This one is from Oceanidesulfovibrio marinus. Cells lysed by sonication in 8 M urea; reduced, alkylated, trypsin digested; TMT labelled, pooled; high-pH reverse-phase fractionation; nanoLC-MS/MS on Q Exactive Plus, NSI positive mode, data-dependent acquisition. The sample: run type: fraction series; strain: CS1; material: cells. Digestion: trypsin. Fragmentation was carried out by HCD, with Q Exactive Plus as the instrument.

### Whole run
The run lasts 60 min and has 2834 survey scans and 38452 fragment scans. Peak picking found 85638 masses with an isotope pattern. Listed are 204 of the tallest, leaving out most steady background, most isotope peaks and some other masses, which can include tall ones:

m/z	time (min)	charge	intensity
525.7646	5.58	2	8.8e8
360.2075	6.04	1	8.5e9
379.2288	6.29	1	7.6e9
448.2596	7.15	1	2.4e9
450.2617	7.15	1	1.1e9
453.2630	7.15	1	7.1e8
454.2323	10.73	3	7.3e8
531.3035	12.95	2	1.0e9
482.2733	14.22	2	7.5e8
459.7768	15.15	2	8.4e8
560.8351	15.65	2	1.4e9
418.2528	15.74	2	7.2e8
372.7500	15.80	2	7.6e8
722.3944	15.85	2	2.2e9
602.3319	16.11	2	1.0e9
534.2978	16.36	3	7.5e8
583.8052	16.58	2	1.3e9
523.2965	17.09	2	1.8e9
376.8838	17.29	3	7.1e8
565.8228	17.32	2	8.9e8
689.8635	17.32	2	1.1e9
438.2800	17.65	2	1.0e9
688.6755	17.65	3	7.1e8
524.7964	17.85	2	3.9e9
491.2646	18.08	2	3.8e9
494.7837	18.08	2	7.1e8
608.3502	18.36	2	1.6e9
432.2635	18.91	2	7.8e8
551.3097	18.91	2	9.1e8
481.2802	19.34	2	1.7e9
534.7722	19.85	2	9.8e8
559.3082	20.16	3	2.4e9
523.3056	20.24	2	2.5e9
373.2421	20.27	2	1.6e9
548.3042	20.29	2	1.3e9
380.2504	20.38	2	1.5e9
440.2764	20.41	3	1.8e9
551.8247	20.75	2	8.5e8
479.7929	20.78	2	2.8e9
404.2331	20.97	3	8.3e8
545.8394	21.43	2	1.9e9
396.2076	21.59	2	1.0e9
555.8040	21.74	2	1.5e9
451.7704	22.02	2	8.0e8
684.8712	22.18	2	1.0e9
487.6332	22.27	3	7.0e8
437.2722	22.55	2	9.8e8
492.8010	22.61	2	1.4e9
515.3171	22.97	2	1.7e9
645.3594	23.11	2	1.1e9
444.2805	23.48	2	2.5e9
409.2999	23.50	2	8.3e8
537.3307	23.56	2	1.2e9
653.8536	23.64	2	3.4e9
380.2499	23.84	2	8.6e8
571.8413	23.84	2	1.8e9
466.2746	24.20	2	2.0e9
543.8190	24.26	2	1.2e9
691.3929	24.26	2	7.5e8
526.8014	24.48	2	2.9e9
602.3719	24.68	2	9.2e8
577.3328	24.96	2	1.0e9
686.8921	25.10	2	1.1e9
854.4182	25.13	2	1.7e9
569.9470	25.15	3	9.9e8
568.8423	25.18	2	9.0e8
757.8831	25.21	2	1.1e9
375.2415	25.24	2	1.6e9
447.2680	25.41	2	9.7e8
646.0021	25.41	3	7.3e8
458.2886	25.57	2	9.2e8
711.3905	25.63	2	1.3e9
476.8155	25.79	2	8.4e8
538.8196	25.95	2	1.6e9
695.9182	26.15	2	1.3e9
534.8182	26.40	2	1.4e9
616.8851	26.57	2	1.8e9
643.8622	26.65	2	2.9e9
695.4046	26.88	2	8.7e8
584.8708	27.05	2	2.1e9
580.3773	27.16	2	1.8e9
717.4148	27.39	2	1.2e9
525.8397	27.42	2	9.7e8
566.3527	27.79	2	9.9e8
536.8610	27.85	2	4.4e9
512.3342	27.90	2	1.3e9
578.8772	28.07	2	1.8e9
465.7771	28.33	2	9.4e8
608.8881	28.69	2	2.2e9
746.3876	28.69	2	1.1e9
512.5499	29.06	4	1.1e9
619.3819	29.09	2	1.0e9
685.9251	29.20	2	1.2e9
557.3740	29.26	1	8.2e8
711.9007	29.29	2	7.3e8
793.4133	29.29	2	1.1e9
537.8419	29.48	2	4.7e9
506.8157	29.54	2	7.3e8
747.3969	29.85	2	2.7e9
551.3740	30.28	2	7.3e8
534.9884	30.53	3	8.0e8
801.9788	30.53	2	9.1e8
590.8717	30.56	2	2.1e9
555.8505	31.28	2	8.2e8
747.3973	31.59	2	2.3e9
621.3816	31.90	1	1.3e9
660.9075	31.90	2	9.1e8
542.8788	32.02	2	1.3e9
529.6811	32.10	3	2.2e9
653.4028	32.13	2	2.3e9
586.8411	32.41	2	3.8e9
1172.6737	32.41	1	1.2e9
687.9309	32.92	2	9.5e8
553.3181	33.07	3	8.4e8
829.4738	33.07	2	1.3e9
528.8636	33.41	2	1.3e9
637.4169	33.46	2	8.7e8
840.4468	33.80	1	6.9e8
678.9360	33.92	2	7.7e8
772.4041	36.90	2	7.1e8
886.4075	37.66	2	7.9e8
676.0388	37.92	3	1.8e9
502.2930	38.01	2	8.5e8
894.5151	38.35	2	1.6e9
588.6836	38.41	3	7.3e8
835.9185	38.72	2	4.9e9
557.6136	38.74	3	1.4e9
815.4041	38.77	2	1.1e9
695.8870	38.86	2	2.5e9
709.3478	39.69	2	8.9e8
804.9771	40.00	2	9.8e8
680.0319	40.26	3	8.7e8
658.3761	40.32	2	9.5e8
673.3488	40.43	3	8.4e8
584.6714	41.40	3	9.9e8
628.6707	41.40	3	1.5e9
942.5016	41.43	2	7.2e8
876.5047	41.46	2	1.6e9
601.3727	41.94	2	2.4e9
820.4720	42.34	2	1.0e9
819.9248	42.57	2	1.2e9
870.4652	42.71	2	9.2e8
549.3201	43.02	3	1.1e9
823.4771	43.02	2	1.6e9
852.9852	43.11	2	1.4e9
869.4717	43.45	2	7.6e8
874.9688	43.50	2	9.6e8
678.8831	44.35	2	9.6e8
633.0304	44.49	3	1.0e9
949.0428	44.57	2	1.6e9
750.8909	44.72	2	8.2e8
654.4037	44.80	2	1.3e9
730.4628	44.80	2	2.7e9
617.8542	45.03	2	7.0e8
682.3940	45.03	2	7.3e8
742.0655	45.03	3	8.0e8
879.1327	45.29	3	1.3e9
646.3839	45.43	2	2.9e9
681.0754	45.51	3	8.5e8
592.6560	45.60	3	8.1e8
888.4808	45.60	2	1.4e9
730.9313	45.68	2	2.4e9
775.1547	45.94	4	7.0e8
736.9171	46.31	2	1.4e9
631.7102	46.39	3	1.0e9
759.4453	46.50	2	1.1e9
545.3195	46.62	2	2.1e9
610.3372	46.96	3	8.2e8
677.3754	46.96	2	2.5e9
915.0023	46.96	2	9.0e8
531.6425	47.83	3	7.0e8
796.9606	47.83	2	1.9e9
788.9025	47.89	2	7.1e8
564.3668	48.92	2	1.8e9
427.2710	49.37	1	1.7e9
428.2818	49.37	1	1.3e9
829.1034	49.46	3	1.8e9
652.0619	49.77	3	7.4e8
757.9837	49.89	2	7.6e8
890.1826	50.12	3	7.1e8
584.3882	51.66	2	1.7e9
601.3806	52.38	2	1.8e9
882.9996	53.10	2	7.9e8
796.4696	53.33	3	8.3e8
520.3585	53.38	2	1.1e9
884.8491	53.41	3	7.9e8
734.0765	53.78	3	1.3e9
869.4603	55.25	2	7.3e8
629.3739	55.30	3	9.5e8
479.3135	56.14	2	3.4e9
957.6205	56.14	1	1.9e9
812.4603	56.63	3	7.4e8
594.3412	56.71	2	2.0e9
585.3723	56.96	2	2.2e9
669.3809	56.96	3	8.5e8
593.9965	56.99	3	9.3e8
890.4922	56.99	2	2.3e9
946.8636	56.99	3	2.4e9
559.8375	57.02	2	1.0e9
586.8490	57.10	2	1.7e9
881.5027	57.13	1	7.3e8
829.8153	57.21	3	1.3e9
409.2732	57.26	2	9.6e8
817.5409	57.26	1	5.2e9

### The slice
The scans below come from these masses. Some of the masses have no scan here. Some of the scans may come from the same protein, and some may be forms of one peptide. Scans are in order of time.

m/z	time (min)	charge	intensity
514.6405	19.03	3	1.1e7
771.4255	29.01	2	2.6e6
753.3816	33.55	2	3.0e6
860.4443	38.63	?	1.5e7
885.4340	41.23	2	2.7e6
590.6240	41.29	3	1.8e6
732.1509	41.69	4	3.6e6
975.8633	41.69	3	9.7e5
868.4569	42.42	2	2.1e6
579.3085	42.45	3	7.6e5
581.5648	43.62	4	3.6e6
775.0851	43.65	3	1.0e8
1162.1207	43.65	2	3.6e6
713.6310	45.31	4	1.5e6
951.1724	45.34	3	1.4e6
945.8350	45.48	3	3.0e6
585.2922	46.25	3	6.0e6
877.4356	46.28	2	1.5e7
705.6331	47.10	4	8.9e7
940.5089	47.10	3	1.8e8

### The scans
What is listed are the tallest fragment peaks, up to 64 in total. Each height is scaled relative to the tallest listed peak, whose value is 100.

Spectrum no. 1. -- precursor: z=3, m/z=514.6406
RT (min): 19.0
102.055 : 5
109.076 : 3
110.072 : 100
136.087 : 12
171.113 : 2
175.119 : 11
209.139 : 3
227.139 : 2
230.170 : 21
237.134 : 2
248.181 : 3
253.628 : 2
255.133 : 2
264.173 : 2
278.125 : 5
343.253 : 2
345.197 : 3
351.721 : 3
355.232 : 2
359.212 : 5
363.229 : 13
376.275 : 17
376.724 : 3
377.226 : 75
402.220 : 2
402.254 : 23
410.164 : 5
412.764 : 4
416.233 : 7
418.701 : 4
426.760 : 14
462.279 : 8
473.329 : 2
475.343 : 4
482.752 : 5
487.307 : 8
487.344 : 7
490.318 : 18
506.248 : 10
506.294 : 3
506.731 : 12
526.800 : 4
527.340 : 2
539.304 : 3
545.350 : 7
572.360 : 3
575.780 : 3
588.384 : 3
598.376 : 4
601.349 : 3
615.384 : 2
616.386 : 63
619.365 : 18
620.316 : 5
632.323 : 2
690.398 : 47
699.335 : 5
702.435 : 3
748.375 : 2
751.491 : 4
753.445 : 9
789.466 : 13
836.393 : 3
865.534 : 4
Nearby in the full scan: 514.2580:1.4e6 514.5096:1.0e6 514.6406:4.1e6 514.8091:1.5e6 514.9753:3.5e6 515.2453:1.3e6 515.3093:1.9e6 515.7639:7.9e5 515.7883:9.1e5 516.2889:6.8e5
Peak annotations: 376.275 -> y1, 490.318 -> y2, 619.365 -> y3, 690.398 -> y4, 789.466 -> y5, 343.253 -> b1, 545.350 -> b3, 616.386 -> b4, 753.445 -> b5, 377.226 -> b5^2, 426.760 -> b6^2, 462.279 -> b7^2, 526.800 -> b8^2, 601.349 -> y3-H2O, 527.340 -> b3-H2O, 598.376 -> b4-H2O, 171.113 -> internal-VA, 209.139 -> internal-HV-CO, 237.134 -> internal-HV, 102.055 -> imm(E), 110.072 -> imm(H), 230.170 -> tag ion
Rank 1: (+229.16)-LTTAHVAENK(+229.16) 99%

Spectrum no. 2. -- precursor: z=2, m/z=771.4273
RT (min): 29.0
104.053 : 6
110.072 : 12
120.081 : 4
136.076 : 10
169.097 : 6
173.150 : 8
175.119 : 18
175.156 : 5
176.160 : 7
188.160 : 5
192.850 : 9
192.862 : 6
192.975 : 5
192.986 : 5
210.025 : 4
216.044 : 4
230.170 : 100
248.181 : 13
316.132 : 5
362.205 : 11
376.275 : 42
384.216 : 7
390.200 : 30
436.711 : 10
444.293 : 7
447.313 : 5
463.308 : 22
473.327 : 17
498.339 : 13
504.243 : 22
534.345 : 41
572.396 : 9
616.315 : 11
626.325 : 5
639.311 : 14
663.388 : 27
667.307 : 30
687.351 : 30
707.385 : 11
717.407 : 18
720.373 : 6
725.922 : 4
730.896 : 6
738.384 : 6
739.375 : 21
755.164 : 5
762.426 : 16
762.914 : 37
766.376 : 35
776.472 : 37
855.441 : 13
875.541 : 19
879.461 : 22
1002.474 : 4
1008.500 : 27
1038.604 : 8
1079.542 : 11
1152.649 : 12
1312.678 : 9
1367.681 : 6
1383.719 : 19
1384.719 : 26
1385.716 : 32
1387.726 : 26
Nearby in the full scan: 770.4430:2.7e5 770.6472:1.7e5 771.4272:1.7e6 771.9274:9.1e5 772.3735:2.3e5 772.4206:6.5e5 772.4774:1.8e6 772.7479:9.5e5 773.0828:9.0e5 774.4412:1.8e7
Peak annotations: 376.275 -> y1, 463.308 -> y2, 534.345 -> y3, 663.388 -> y4, 776.472 -> y5, 875.541 -> y6, 1038.604 -> y7, 1152.649 -> y8, 390.200 -> b1, 504.243 -> b2, 667.307 -> b3, 766.376 -> b4, 879.461 -> b5, 1008.500 -> b6, 1079.542 -> b7, 362.205 -> a1, 639.311 -> a3, 738.384 -> a4, 762.914 -> p-NH3^2, 136.076 -> imm(Y), 230.170 -> tag ion
Rank 1: (+229.16)-C(+57.02)NYVLEASK(+229.16) 99%

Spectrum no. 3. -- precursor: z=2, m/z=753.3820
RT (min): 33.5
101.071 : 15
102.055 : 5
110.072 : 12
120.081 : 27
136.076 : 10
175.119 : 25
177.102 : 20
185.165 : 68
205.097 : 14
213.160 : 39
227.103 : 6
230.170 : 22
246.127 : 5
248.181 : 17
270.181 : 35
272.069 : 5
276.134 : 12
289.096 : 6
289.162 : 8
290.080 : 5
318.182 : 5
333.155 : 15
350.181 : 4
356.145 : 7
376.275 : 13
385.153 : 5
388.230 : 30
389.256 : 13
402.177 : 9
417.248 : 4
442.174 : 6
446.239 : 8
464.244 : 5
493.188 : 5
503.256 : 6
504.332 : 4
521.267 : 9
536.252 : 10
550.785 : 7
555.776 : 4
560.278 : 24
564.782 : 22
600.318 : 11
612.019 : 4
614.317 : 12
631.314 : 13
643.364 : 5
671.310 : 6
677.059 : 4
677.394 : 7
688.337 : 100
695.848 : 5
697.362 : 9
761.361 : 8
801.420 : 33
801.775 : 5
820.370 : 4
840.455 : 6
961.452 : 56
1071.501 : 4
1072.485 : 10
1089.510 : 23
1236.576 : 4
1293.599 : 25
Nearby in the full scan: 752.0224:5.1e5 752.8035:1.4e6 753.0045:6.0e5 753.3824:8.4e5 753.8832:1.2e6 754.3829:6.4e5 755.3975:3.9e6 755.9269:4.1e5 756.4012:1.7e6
Peak annotations: 175.119 -> y1, 289.162 -> y2, 388.230 -> y3, 503.256 -> y4, 560.278 -> y5, 631.314 -> y6, 688.337 -> y7, 801.420 -> y8, 961.452 -> y9, 1089.510 -> y10, 1236.576 -> y11, 1293.599 -> y12, 213.160 -> b2, 270.181 -> b3, 417.248 -> b4, 671.310 -> y7-NH3, 1071.501 -> y10-H2O, 1072.485 -> y10-NH3, 536.252 -> y10-H2O^2, 185.165 -> a2, 389.256 -> a4, 177.102 -> internal-GF-CO, 205.097 -> internal-GF, 276.134 -> internal-FQ, 289.096 -> internal-QC(+57.02), 318.182 -> internal-LGF, 333.155 -> internal-GFQ, 402.177 -> internal-QC(+57.02)I, 446.239 -> internal-LGFQ, 493.188 -> internal-GFQC(+57.02), 101.071 -> imm(Q), 120.081 -> imm(F)
Rank 1: VLGFQC(+57.02)IGAGDVNR 99%

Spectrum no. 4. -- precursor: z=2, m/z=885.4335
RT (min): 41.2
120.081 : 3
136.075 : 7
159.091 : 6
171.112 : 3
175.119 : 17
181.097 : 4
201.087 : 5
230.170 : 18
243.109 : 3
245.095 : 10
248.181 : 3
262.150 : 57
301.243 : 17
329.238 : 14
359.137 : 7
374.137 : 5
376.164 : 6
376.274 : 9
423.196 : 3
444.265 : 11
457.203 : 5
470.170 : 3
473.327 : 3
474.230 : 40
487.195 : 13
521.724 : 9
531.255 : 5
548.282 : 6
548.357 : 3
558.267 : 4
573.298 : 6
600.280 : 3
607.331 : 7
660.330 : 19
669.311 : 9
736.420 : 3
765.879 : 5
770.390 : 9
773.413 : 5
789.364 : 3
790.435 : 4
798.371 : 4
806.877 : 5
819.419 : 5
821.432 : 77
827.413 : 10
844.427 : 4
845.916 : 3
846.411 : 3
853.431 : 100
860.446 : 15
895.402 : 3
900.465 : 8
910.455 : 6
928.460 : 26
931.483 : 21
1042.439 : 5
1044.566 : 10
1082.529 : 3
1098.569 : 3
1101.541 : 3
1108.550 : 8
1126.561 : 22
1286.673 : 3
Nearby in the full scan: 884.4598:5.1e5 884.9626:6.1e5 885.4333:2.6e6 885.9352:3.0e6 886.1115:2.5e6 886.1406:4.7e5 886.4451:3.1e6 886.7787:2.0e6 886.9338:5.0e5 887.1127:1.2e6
Peak annotations: 175.119 -> y1, 548.282 -> y4, 329.238 -> b1, 531.255 -> y4-NH3, 1101.541 -> y10-CH4SO, 301.243 -> a1, 853.431 -> p-CH4SO^2, 120.081 -> imm(F), 159.091 -> imm(W), 230.170 -> tag ion
Rank 1: (+229.16)-VM(+15.99)EGGVM(+15.99)AWPFER 90%
Further peaks fit a co-eluting peptide: (+229.16)-VDYYGTPTPM(+15.99)NQLASISVPDSR (3+, m/z 886.11): 262.150 -> y2, 444.265 -> b2, 474.230 -> y4, 573.298 -> y5, 607.331 -> b3, 660.330 -> y6, 770.390 -> b4, 773.413 -> y7, 827.413 -> b5, 860.446 -> y8, 928.460 -> b6, 931.483 -> y9, 1044.566 -> y10, 1126.561 -> b8, 1286.673 -> y12

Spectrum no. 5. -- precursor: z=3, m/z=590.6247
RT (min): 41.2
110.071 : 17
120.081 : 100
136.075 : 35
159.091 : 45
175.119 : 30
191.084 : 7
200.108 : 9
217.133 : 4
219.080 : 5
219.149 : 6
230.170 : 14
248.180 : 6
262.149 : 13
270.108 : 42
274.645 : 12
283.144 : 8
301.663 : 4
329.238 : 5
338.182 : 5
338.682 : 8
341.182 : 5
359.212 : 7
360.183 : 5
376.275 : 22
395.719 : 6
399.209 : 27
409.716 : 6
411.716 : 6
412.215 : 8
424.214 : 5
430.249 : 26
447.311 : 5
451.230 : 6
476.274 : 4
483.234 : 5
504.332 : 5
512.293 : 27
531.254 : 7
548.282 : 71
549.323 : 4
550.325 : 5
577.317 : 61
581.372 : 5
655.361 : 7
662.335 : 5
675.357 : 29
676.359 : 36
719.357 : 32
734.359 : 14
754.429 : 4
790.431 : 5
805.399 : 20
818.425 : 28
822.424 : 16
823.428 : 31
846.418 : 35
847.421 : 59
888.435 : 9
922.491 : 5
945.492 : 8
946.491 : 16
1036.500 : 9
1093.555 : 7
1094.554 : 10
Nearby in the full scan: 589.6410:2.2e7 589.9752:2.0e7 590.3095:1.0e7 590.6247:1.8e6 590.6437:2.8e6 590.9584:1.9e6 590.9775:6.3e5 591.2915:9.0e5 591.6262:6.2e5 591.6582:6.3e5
The same neutral mass as scan 4, at another charge and at about the same time. Recurring here: scan 4's b1, y1 and y4.
Peak annotations: 175.119 -> y1, 451.230 -> y3, 548.282 -> y4, 274.645 -> y4^2, 734.359 -> y5, 805.399 -> y6, 329.238 -> b1, 476.274 -> b2, 662.335 -> b4, 719.357 -> b5, 818.425 -> b6, 1036.500 -> b8, 531.254 -> y4-NH3, 888.435 -> y7-CH4SO, 655.361 -> b5-CH4SO, 754.429 -> b6-CH4SO, 577.317 -> a3, 790.431 -> a6, 191.084 -> internal-M(+15.99)A-CO, 219.080 -> internal-M(+15.99)A, 120.081 -> imm(F), 159.091 -> imm(W), 230.170 -> tag ion
Rank 1: (+229.16)-VM(+15.99)EGGVM(+15.99)AWPFER 99%
Further peaks fit a co-eluting peptide: (+229.16)-EAFPGDVFYLHSR (3+, m/z 589.64): 262.149 -> y2, 399.209 -> y3, 430.249 -> b2, 512.293 -> y4, 675.357 -> y5, 822.424 -> y6, 846.418 -> b6, 945.492 -> b7

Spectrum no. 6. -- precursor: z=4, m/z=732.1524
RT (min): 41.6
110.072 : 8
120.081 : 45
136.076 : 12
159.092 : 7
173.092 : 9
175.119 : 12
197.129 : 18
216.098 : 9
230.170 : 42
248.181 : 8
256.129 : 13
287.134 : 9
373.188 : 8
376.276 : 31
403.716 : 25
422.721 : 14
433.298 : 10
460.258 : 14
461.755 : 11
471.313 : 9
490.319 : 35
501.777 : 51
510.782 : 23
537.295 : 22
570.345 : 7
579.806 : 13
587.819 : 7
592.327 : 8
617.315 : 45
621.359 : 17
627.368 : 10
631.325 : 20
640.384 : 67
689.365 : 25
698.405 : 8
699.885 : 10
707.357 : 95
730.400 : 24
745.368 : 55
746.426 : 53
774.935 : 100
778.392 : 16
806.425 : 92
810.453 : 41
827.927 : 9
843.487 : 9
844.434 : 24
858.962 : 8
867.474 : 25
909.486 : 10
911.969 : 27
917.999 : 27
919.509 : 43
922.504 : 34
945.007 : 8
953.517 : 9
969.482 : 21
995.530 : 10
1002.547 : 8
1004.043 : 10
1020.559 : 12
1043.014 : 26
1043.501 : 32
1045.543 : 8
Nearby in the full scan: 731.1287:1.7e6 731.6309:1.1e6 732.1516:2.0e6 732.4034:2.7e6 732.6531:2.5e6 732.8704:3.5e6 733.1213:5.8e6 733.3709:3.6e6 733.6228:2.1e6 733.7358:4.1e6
Peak annotations: 376.276 -> y1, 433.298 -> y2, 490.319 -> y3, 621.359 -> y4, 922.504 -> y7, 461.755 -> y7^2, 640.384 -> y8^2, 746.426 -> y10^2, 774.935 -> y11^2, 810.453 -> y12^2, 867.474 -> y13^2, 917.999 -> y14^2, 953.517 -> y15^2, 1004.043 -> y16^2, 592.327 -> b4, 707.357 -> b5, 806.425 -> b6, 919.509 -> b7, 1020.559 -> b8, 1002.547 -> b16^2, 858.962 -> y13-NH3^2, 909.486 -> y14-NH3^2, 945.007 -> y15-NH3^2, 995.530 -> y16-NH3^2, 173.092 -> internal-TA, 216.098 -> internal-TN, 287.134 -> internal-ATN, 570.345 -> internal-PDK(+229.16), 627.368 -> internal-GPDK(+229.16), 120.081 -> imm(F), 136.076 -> imm(Y), 230.170 -> tag ion
Rank 1: (+229.16)-AAGYDVLTATNAGPDK(+229.16)PGFMGGK(+229.16) 99%

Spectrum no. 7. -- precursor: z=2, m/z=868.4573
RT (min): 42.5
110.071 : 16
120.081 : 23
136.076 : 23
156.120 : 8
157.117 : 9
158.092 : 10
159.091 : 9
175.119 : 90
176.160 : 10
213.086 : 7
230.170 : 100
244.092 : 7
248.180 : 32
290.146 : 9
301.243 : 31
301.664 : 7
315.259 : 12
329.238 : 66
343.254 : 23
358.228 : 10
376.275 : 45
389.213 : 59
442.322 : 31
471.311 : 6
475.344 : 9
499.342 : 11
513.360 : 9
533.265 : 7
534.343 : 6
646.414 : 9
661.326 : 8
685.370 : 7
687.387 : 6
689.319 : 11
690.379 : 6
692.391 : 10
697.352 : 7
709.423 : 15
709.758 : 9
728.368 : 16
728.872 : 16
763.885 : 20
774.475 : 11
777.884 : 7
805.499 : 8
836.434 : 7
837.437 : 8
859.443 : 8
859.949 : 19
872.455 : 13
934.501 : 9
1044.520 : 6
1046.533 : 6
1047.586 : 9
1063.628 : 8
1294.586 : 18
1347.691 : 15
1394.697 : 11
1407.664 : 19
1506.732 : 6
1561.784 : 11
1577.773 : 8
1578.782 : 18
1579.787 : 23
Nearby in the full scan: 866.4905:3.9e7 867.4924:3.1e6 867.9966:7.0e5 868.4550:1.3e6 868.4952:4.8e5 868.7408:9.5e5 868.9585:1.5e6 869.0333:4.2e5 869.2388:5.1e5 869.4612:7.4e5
Peak annotations: 175.119 -> y1, 290.146 -> y2, 389.213 -> y3, 689.319 -> y7, 1294.586 -> y12, 1407.664 -> y13, 329.238 -> b1, 442.322 -> b2, 499.342 -> b3, 646.414 -> b4, 774.475 -> b5, 934.501 -> b6, 1047.586 -> b7, 1347.691 -> b11, 1561.784 -> b13, 158.092 -> y1-NH3, 301.243 -> a1, 859.443 -> p-H2O^2, 244.092 -> internal-AGD, 120.081 -> imm(F), 230.170 -> tag ion
Rank 1: (+229.16)-VLGFQC(+57.02)IGAGDVN(+0.98)R 99%

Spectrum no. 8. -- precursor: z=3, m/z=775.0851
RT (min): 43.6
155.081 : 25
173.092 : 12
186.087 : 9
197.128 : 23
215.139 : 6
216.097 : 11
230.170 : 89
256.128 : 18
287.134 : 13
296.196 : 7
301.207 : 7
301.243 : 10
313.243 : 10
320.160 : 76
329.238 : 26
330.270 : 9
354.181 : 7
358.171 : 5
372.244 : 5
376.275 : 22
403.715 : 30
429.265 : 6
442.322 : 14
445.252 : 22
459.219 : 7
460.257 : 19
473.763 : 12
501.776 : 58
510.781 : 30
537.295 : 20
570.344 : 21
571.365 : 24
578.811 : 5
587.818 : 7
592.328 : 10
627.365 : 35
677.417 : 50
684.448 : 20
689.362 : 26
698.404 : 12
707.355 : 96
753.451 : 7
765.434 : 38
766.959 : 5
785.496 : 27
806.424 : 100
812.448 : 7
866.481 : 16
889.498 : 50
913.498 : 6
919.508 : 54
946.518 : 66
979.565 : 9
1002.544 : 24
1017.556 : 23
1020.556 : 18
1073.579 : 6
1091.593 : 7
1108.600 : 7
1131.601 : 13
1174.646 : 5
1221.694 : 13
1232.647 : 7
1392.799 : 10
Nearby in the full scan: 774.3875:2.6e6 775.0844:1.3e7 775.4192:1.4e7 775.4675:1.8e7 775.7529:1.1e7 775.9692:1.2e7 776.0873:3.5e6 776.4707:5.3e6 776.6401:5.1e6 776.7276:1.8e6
Relative to scan 6, this peptide measures about 602.35 Da lighter. The peaks in common include that scan's b4, b5, b6, b7, b8 and b16^2. Shifted by that mass, divided by the ion's charge: that scan's y7 to 320.160 (y3 here), y10^2 to 445.252 (y6^2 here), y11^2 to 473.763 (y7^2 here).
Peak annotations: 320.160 -> y3, 677.417 -> y4, 889.498 -> y6, 445.252 -> y6^2, 946.518 -> y7, 473.763 -> y7^2, 1017.556 -> y8, 1131.601 -> y9, 1232.647 -> y10, 301.207 -> b1, 372.244 -> b2, 429.265 -> b3, 592.328 -> b4, 707.355 -> b5, 806.424 -> b6, 919.508 -> b7, 1020.556 -> b8, 1091.593 -> b9, 1002.544 -> b16^2, 1073.579 -> b9-H2O, 155.081 -> internal-GP, 173.092 -> internal-TA, 186.087 -> internal-NA, 197.128 -> internal-LT-H2O, 215.139 -> internal-LT, 216.097 -> internal-TN, 287.134 -> internal-ATN, 358.171 -> internal-ATNA, 570.344 -> internal-PDK(+229.16), 627.365 -> internal-GPDK(+229.16), 230.170 -> tag ion
Rank 1: (+229.16)-AAGYDVLTATNAGPDK(+229.16)PGF 99%

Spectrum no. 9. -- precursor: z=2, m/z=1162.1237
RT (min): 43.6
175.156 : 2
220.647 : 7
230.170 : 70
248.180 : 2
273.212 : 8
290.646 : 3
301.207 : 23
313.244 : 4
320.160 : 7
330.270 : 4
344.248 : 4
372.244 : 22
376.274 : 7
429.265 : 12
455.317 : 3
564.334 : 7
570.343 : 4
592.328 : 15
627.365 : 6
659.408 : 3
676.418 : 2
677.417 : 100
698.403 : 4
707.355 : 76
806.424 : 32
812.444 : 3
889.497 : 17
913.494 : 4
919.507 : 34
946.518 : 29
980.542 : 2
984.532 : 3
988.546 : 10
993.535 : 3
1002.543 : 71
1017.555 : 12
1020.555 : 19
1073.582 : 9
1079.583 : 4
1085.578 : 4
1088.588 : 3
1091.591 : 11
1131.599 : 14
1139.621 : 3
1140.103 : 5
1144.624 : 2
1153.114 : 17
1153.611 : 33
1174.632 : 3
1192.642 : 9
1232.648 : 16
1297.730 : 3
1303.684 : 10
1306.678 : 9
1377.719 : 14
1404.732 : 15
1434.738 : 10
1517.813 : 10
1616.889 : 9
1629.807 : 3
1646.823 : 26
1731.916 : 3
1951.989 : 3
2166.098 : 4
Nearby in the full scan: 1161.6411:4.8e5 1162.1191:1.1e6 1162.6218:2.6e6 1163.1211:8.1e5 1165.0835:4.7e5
The same neutral mass as scan 8, in a different charge state and at about the same time. The peaks in common include that scan's b16^2, y3, y4, y6, y7, y8, y9 and y10.
Peak annotations: 320.160 -> y3, 677.417 -> y4, 889.497 -> y6, 946.518 -> y7, 1017.555 -> y8, 1131.599 -> y9, 1232.648 -> y10, 1303.684 -> y11, 1404.732 -> y12, 1517.813 -> y13, 1616.889 -> y14, 1731.916 -> y15, 1951.989 -> y17, 301.207 -> b1, 372.244 -> b2, 429.265 -> b3, 592.328 -> b4, 707.355 -> b5, 806.424 -> b6, 919.507 -> b7, 1020.555 -> b8, 1091.591 -> b9, 1192.642 -> b10, 1306.678 -> b11, 1377.719 -> b12, 1434.738 -> b13, 1646.823 -> b15, 1002.543 -> b16^2, 1079.583 -> b18^2, 659.408 -> y4-H2O, 1073.582 -> b9-H2O, 1174.632 -> b10-H2O, 1629.807 -> b15-NH3, 993.535 -> b16-H2O^2, 273.212 -> a1, 344.248 -> a2, 564.334 -> a4, 1153.114 -> p-H2O^2, 1153.611 -> p-NH3^2, 455.317 -> internal-K(+229.16)P, 570.343 -> internal-PDK(+229.16), 627.365 -> internal-GPDK(+229.16), 230.170 -> tag ion
Rank 1: (+229.16)-AAGYDVLTATNAGPDK(+229.16)PGF 99%

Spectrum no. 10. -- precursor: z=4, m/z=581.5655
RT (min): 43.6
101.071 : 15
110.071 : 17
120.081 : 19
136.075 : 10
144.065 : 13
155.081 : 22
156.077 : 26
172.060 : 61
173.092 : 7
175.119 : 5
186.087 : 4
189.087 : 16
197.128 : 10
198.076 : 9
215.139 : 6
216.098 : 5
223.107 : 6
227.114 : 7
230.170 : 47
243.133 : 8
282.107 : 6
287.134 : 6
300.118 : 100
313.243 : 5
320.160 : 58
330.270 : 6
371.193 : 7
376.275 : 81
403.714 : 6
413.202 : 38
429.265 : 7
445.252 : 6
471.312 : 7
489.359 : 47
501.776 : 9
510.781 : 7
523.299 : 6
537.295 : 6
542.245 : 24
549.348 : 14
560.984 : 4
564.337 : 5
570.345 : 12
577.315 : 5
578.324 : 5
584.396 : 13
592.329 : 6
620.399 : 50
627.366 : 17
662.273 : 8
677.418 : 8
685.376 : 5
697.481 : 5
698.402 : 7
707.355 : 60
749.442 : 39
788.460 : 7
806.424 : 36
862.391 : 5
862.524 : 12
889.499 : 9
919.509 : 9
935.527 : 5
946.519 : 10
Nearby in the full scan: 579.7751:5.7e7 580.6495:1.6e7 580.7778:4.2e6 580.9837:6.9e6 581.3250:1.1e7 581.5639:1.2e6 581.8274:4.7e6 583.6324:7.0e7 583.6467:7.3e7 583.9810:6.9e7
The same neutral mass as scan 9, in a different charge state and at about the same time. Recurring here: scan 9's b4, b5, b6, b7, y3, y4, y6 and y7.
Peak annotations: 223.107 -> y2, 320.160 -> y3, 677.418 -> y4, 889.499 -> y6, 445.252 -> y6^2, 946.519 -> y7, 429.265 -> b3, 592.329 -> b4, 707.355 -> b5, 806.424 -> b6, 919.509 -> b7, 564.337 -> a4, 287.134 -> internal-ATN, 570.345 -> internal-PDK(+229.16), 627.366 -> internal-GPDK(+229.16), 120.081 -> imm(F), 136.075 -> imm(Y), 230.170 -> tag ion
Rank 1: (+229.16)-AAGYDVLTATNAGPDK(+229.16)PGF 99%

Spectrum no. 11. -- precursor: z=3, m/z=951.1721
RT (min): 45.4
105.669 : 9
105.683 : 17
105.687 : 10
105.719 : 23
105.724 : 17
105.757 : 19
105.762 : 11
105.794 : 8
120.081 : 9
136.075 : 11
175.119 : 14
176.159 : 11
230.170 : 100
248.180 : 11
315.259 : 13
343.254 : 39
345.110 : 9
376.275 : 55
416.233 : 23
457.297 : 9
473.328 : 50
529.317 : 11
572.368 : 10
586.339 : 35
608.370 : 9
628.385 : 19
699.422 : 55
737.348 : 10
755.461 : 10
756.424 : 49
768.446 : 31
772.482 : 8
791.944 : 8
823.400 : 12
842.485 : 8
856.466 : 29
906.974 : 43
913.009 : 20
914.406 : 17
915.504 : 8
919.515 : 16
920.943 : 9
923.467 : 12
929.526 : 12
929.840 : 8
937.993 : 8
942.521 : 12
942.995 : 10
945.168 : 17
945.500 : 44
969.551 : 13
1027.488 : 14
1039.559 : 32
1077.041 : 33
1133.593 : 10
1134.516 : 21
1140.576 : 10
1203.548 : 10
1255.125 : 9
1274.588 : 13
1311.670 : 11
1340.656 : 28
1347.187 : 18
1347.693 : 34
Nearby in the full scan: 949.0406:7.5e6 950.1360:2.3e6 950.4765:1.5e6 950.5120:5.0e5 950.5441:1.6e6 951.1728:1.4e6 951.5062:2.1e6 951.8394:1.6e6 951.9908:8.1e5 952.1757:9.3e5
Peak annotations: 376.275 -> y1, 914.406 -> y4, 1027.488 -> y5, 1140.576 -> y6, 1340.656 -> y8, 906.974 -> y10^2, 1077.041 -> y13^2, 1133.593 -> y14^2, 1255.125 -> y16^2, 343.254 -> b1, 457.297 -> b2, 586.339 -> b3, 699.422 -> b4, 1039.559 -> b7, 756.424 -> b9^2, 791.944 -> b10^2, 856.466 -> b11^2, 913.009 -> b12^2, 969.551 -> b13^2, 737.348 -> y3-NH3, 315.259 -> a1, 945.168 -> p-H2O^3, 945.500 -> p-NH3^3, 230.170 -> tag ion
Rank 1: (+229.16)-LNELPQDK(+229.16)DAEILC(+57.02)W(+31.99)C(+57.02)K(+229.16) 90%

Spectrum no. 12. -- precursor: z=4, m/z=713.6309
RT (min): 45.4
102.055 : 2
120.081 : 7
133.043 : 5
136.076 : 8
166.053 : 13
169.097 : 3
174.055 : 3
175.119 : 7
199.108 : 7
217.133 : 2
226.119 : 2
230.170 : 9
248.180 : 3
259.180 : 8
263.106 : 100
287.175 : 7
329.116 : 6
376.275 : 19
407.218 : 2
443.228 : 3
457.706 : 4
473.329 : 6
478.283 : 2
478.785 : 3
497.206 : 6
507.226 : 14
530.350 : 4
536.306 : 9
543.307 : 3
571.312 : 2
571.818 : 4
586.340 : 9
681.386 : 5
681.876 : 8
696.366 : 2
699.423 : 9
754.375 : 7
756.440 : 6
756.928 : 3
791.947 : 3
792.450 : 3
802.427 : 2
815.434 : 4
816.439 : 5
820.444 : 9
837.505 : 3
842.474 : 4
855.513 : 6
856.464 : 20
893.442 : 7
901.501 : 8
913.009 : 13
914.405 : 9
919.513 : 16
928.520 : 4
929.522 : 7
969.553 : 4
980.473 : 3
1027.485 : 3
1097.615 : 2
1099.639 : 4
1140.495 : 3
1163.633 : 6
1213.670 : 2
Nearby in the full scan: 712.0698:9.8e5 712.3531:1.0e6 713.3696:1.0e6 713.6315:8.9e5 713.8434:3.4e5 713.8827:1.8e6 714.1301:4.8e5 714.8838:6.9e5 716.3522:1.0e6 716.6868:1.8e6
Same neutral mass as scan 11, in a different charge state and at about the same time. The peaks in common include that scan's b4, b10^2, b11^2, b12^2, b13^2, y1, y4 and y5.
Peak annotations: 376.275 -> y1, 536.306 -> y2, 754.375 -> y3, 914.405 -> y4, 457.706 -> y4^2, 1027.485 -> y5, 586.340 -> b3, 699.423 -> b4, 791.947 -> b10^2, 856.464 -> b11^2, 913.009 -> b12^2, 969.553 -> b13^2, 102.055 -> imm(E), 133.043 -> imm(C(cam)), 230.170 -> tag ion, 792.450 -> b10^2 iso1
Rank 1: (+229.16)-LNELPQDK(+229.16)DAEILC(+57.02)W(+31.99)C(+57.02)K(+229.16) 90%

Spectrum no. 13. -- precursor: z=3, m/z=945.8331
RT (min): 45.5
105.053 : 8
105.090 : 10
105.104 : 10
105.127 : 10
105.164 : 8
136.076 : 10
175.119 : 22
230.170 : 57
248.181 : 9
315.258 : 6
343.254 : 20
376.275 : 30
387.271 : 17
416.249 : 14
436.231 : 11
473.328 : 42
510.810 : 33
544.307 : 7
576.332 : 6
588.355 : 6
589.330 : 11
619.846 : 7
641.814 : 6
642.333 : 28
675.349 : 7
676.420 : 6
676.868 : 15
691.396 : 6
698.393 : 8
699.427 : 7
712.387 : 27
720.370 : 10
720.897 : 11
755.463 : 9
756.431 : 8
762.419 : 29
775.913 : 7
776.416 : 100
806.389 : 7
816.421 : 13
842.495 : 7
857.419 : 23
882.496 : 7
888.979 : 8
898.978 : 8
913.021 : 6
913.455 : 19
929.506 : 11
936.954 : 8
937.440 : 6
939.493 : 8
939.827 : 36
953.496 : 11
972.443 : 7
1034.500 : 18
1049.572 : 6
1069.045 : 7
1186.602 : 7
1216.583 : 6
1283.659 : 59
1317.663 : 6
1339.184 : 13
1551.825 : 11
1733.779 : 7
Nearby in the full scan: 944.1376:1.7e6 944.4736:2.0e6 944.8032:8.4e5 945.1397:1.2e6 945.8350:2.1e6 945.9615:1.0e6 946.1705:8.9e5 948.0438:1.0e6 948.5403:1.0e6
Peak annotations: 376.275 -> y1, 898.978 -> y10^2, 1069.045 -> y13^2, 343.254 -> b1, 699.427 -> b4, 756.431 -> b9^2, 913.021 -> b12^2, 1049.572 -> b14^2, 720.370 -> y3-H2O, 315.258 -> a1, 939.827 -> p-H2O^3, 230.170 -> tag ion
Rank 1: (+229.16)-LNELPQDK(+229.16)DAEILC(+57.02)W(+15.99)C(+57.02)K(+229.16) 30%

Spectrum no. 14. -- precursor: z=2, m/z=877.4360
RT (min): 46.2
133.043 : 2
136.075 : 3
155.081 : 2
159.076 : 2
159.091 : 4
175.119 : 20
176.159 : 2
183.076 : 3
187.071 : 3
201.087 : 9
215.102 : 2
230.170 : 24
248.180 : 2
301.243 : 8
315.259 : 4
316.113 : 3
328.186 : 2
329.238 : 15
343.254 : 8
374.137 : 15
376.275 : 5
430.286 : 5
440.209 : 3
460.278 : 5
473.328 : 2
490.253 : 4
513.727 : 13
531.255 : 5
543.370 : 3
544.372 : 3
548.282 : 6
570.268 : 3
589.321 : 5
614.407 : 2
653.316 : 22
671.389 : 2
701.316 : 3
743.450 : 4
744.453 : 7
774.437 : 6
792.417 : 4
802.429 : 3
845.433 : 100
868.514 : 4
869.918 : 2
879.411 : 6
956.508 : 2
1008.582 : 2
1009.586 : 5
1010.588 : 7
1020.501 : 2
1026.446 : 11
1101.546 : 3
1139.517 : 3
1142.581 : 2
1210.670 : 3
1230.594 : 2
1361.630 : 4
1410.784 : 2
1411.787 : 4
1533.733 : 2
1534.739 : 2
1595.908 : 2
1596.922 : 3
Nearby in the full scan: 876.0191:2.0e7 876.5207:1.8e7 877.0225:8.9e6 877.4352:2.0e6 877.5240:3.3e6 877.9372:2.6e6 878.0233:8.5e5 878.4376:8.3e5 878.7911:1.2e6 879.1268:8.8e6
Compared with scan 5, this peptide measures about 15.99 Da lighter. Shared peaks include that scan's b1, y1 and y4. Shifted by that mass: scan 5's b2 to 460.278, b6 to 802.429, b8 to 1020.501.
Peak annotations: 175.119 -> y1, 548.282 -> y4, 329.238 -> b1, 460.278 -> b2, 589.321 -> b3, 802.429 -> b6, 1020.501 -> b8, 531.255 -> y4-NH3, 1101.546 -> y10-CH4SO, 1230.594 -> y11-CH4SO, 1361.630 -> y12-CH4SO, 956.508 -> b8-CH4SO, 1142.581 -> b9-CH4SO, 301.243 -> a1, 774.437 -> a6, 845.433 -> p-CH4SO^2, 159.091 -> imm(W), 230.170 -> tag ion
Rank 1: (+229.16)-VMEGGVM(+15.99)AWPFER 99%

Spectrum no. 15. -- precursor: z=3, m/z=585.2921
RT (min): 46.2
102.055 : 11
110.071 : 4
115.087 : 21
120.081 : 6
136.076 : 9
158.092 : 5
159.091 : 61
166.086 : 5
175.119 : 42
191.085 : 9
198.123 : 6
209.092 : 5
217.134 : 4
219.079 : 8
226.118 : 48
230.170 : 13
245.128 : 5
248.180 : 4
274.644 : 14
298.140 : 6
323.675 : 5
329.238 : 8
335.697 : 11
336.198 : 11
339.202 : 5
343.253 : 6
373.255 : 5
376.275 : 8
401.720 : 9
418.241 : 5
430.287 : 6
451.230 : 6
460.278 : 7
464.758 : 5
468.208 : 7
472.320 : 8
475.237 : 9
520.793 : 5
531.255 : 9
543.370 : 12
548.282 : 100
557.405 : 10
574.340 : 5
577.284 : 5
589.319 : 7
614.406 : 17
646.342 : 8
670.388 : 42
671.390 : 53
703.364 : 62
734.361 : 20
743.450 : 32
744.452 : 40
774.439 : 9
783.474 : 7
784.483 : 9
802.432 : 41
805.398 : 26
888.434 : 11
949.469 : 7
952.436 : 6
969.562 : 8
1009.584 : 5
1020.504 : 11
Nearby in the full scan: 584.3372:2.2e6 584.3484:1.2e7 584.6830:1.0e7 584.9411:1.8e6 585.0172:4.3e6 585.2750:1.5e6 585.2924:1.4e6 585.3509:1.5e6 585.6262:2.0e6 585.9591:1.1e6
The same neutral mass as scan 14, at another charge and at about the same time. Recurring here: that scan's b1, b2, b3, b6, b8, y1 and y4.
Peak annotations: 175.119 -> y1, 451.230 -> y3, 226.118 -> y3^2, 548.282 -> y4, 274.644 -> y4^2, 734.361 -> y5, 805.398 -> y6, 952.436 -> y7, 329.238 -> b1, 460.278 -> b2, 589.319 -> b3, 646.342 -> b4, 703.364 -> b5, 802.432 -> b6, 949.469 -> b7, 1020.504 -> b8, 158.092 -> y1-NH3, 531.255 -> y4-NH3, 888.434 -> y7-CH4SO, 468.208 -> y7-NH3^2, 774.439 -> a6, 191.085 -> internal-M(+15.99)A-CO, 217.134 -> internal-PF-CO, 219.079 -> internal-M(+15.99)A, 245.128 -> internal-PF, 102.055 -> imm(E), 120.081 -> imm(F), 159.091 -> imm(W), 230.170 -> tag ion
Rank 1: (+229.16)-VMEGGVM(+15.99)AWPFER 99%
Further peaks fit a co-eluting peptide: (+229.16)-LSIAEPQLPAEVVR (3+, m/z 584.35): 373.255 -> y3, 430.287 -> b2, 543.370 -> b3, 614.406 -> b4, 670.388 -> y6, 743.450 -> b5, 783.474 -> y7

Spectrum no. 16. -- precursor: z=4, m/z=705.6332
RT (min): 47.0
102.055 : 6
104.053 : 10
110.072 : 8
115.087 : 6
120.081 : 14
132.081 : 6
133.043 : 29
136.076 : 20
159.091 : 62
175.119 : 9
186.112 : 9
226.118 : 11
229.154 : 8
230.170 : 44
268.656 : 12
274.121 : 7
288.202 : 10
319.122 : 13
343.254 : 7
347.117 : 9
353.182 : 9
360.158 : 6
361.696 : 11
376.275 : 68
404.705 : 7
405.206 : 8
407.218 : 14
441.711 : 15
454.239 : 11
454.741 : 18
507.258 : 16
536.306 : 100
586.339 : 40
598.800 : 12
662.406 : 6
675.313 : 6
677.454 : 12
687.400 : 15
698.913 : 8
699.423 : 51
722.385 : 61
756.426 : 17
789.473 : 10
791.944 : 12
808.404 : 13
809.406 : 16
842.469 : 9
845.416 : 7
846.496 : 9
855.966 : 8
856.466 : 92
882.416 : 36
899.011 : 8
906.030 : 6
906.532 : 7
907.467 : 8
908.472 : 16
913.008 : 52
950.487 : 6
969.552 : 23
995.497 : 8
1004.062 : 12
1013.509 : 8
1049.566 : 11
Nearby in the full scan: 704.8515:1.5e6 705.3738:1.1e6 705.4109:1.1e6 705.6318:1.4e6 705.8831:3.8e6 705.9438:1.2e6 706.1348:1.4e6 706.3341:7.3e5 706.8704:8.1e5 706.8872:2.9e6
Compared with scan 11, this peptide measures about 31.99 Da lighter. The peaks in common include that scan's b3, b4, b9^2, b10^2, b11^2, b12^2, b13^2 and y1. Moved by the same mass: that scan's y4 to 882.416, y5 to 995.497.
Peak annotations: 376.275 -> y1, 536.306 -> y2, 268.656 -> y2^2, 722.385 -> y3, 361.696 -> y3^2, 882.416 -> y4, 441.711 -> y4^2, 995.497 -> y5, 343.254 -> b1, 586.339 -> b3, 699.423 -> b4, 698.913 -> b8^2, 756.426 -> b9^2, 791.944 -> b10^2, 856.466 -> b11^2, 913.008 -> b12^2, 969.552 -> b13^2, 1049.566 -> b14^2, 353.182 -> y3-NH3^2, 226.118 -> internal-PQ, 274.121 -> internal-LC(+57.02), 319.122 -> internal-C(+57.02)W-CO, 347.117 -> internal-C(+57.02)W, 102.055 -> imm(E), 133.043 -> imm(C(cam)), 159.091 -> imm(W), 230.170 -> tag ion
Rank 1: (+229.16)-LNELPQDK(+229.16)DAEILC(+57.02)WC(+57.02)K(+229.16) 99%

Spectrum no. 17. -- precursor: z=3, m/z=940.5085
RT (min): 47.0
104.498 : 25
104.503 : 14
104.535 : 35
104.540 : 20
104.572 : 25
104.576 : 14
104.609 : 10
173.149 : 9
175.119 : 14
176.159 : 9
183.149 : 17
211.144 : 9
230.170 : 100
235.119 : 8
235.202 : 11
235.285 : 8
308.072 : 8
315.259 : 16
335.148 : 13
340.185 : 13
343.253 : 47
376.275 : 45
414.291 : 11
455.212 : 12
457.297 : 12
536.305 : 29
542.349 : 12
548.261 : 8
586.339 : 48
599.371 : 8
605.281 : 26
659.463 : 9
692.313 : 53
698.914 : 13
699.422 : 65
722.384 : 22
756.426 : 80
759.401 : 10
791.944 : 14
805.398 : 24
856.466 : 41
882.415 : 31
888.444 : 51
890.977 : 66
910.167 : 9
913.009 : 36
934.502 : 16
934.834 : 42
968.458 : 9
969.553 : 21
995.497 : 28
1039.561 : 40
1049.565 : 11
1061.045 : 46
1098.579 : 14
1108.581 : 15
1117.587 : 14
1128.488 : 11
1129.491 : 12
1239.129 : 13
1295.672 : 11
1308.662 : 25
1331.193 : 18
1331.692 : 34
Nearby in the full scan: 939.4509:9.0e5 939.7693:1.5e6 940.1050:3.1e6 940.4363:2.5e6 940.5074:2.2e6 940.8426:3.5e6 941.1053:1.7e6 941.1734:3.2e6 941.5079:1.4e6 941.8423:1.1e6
Same neutral mass as scan 16, in a different charge state and at about the same time. Recurring here: scan 16's b12^2, b13^2, b14^2, y1, y2, y3, y4 and y5.
Peak annotations: 376.275 -> y1, 536.305 -> y2, 722.384 -> y3, 882.415 -> y4, 995.497 -> y5, 1108.581 -> y6, 1308.662 -> y8, 890.977 -> y10^2, 1061.045 -> y13^2, 1117.587 -> y14^2, 1239.129 -> y16^2, 343.253 -> b1, 457.297 -> b2, 586.339 -> b3, 699.422 -> b4, 1039.561 -> b7, 698.914 -> b8^2, 756.426 -> b9^2, 791.944 -> b10^2, 856.466 -> b11^2, 913.009 -> b12^2, 969.553 -> b13^2, 1049.565 -> b14^2, 315.259 -> a1, 934.502 -> p-H2O^3, 934.834 -> p-NH3^3, 183.149 -> internal-LP-CO, 211.144 -> internal-LP, 340.185 -> internal-ELP, 230.170 -> tag ion
Rank 1: (+229.16)-LNELPQDK(+229.16)DAEILC(+57.02)WC(+57.02)K(+229.16) 99%

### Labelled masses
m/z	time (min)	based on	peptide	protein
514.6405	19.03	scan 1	(+229.16)-LTTAHVAENK(+229.16)	Pyridine nucleotide-disulfide oxidoreductase (A0ABX6NCM5)
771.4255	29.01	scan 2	(+229.16)-C(+57.02)NYVLEASK(+229.16)	Pyridine nucleotide-disulfide oxidoreductase (A0ABX6NCM5)
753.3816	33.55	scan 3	VLGFQC(+57.02)IGAGDVNR	Pyridine nucleotide-disulfide oxidoreductase (A0ABX6NCM5)
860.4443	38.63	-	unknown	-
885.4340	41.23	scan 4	(+229.16)-VM(+15.99)EGGVM(+15.99)AWPFER	Pyridine nucleotide-disulfide oxidoreductase (A0ABX6NCM5)
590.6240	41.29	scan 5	(+229.16)-VM(+15.99)EGGVM(+15.99)AWPFER	Pyridine nucleotide-disulfide oxidoreductase (A0ABX6NCM5)
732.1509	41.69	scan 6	(+229.16)-AAGYDVLTATNAGPDK(+229.16)PGFMGGK(+229.16)	Pyridine nucleotide-disulfide oxidoreductase (A0ABX6NCM5)
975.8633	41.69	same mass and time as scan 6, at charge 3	(+229.16)-AAGYDVLTATNAGPDK(+229.16)PGFMGGK(+229.16)	Pyridine nucleotide-disulfide oxidoreductase (A0ABX6NCM5)
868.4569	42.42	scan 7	(+229.16)-VLGFQC(+57.02)IGAGDVN(+0.98)R	Pyridine nucleotide-disulfide oxidoreductase (A0ABX6NCM5)
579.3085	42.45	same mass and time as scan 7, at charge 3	(+229.16)-VLGFQC(+57.02)IGAGDVN(+0.98)R	Pyridine nucleotide-disulfide oxidoreductase (A0ABX6NCM5)
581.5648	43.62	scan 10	(+229.16)-AAGYDVLTATNAGPDK(+229.16)PGF	Pyridine nucleotide-disulfide oxidoreductase (A0ABX6NCM5)
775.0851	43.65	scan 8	(+229.16)-AAGYDVLTATNAGPDK(+229.16)PGF	Pyridine nucleotide-disulfide oxidoreductase (A0ABX6NCM5)
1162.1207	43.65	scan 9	(+229.16)-AAGYDVLTATNAGPDK(+229.16)PGF	Pyridine nucleotide-disulfide oxidoreductase (A0ABX6NCM5)
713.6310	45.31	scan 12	(+229.16)-LNELPQDK(+229.16)DAEILC(+57.02)W(+31.99)C(+57.02)K(+229.16)	Pyridine nucleotide-disulfide oxidoreductase (A0ABX6NCM5)
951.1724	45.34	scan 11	(+229.16)-LNELPQDK(+229.16)DAEILC(+57.02)W(+31.99)C(+57.02)K(+229.16)	Pyridine nucleotide-disulfide oxidoreductase (A0ABX6NCM5)
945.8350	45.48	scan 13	(+229.16)-LNELPQDK(+229.16)DAEILC(+57.02)W(+15.99)C(+57.02)K(+229.16) (only a guess)	Pyridine nucleotide-disulfide oxidoreductase (A0ABX6NCM5), if the peptide is right
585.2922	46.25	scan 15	(+229.16)-VMEGGVM(+15.99)AWPFER	Pyridine nucleotide-disulfide oxidoreductase (A0ABX6NCM5)
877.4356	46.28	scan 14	(+229.16)-VMEGGVM(+15.99)AWPFER	Pyridine nucleotide-disulfide oxidoreductase (A0ABX6NCM5)
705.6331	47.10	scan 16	(+229.16)-LNELPQDK(+229.16)DAEILC(+57.02)WC(+57.02)K(+229.16)	Pyridine nucleotide-disulfide oxidoreductase (A0ABX6NCM5)
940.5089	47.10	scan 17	(+229.16)-LNELPQDK(+229.16)DAEILC(+57.02)WC(+57.02)K(+229.16)	Pyridine nucleotide-disulfide oxidoreductase (A0ABX6NCM5)

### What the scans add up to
- Scans 1, 2, 3, 4, 5, 6, 7, 8, 9, 10, 11, 12, 14, 15, 16 and 17: 7 peptides of Pyridine nucleotide-disulfide oxidoreductase (E8L03_03750, A0ABX6NCM5). These scans cover residues 361-383, 398-411, 448-457, 467-475, 512-528 and 550-562 of its 564 residues. Scan 13 may belong here too.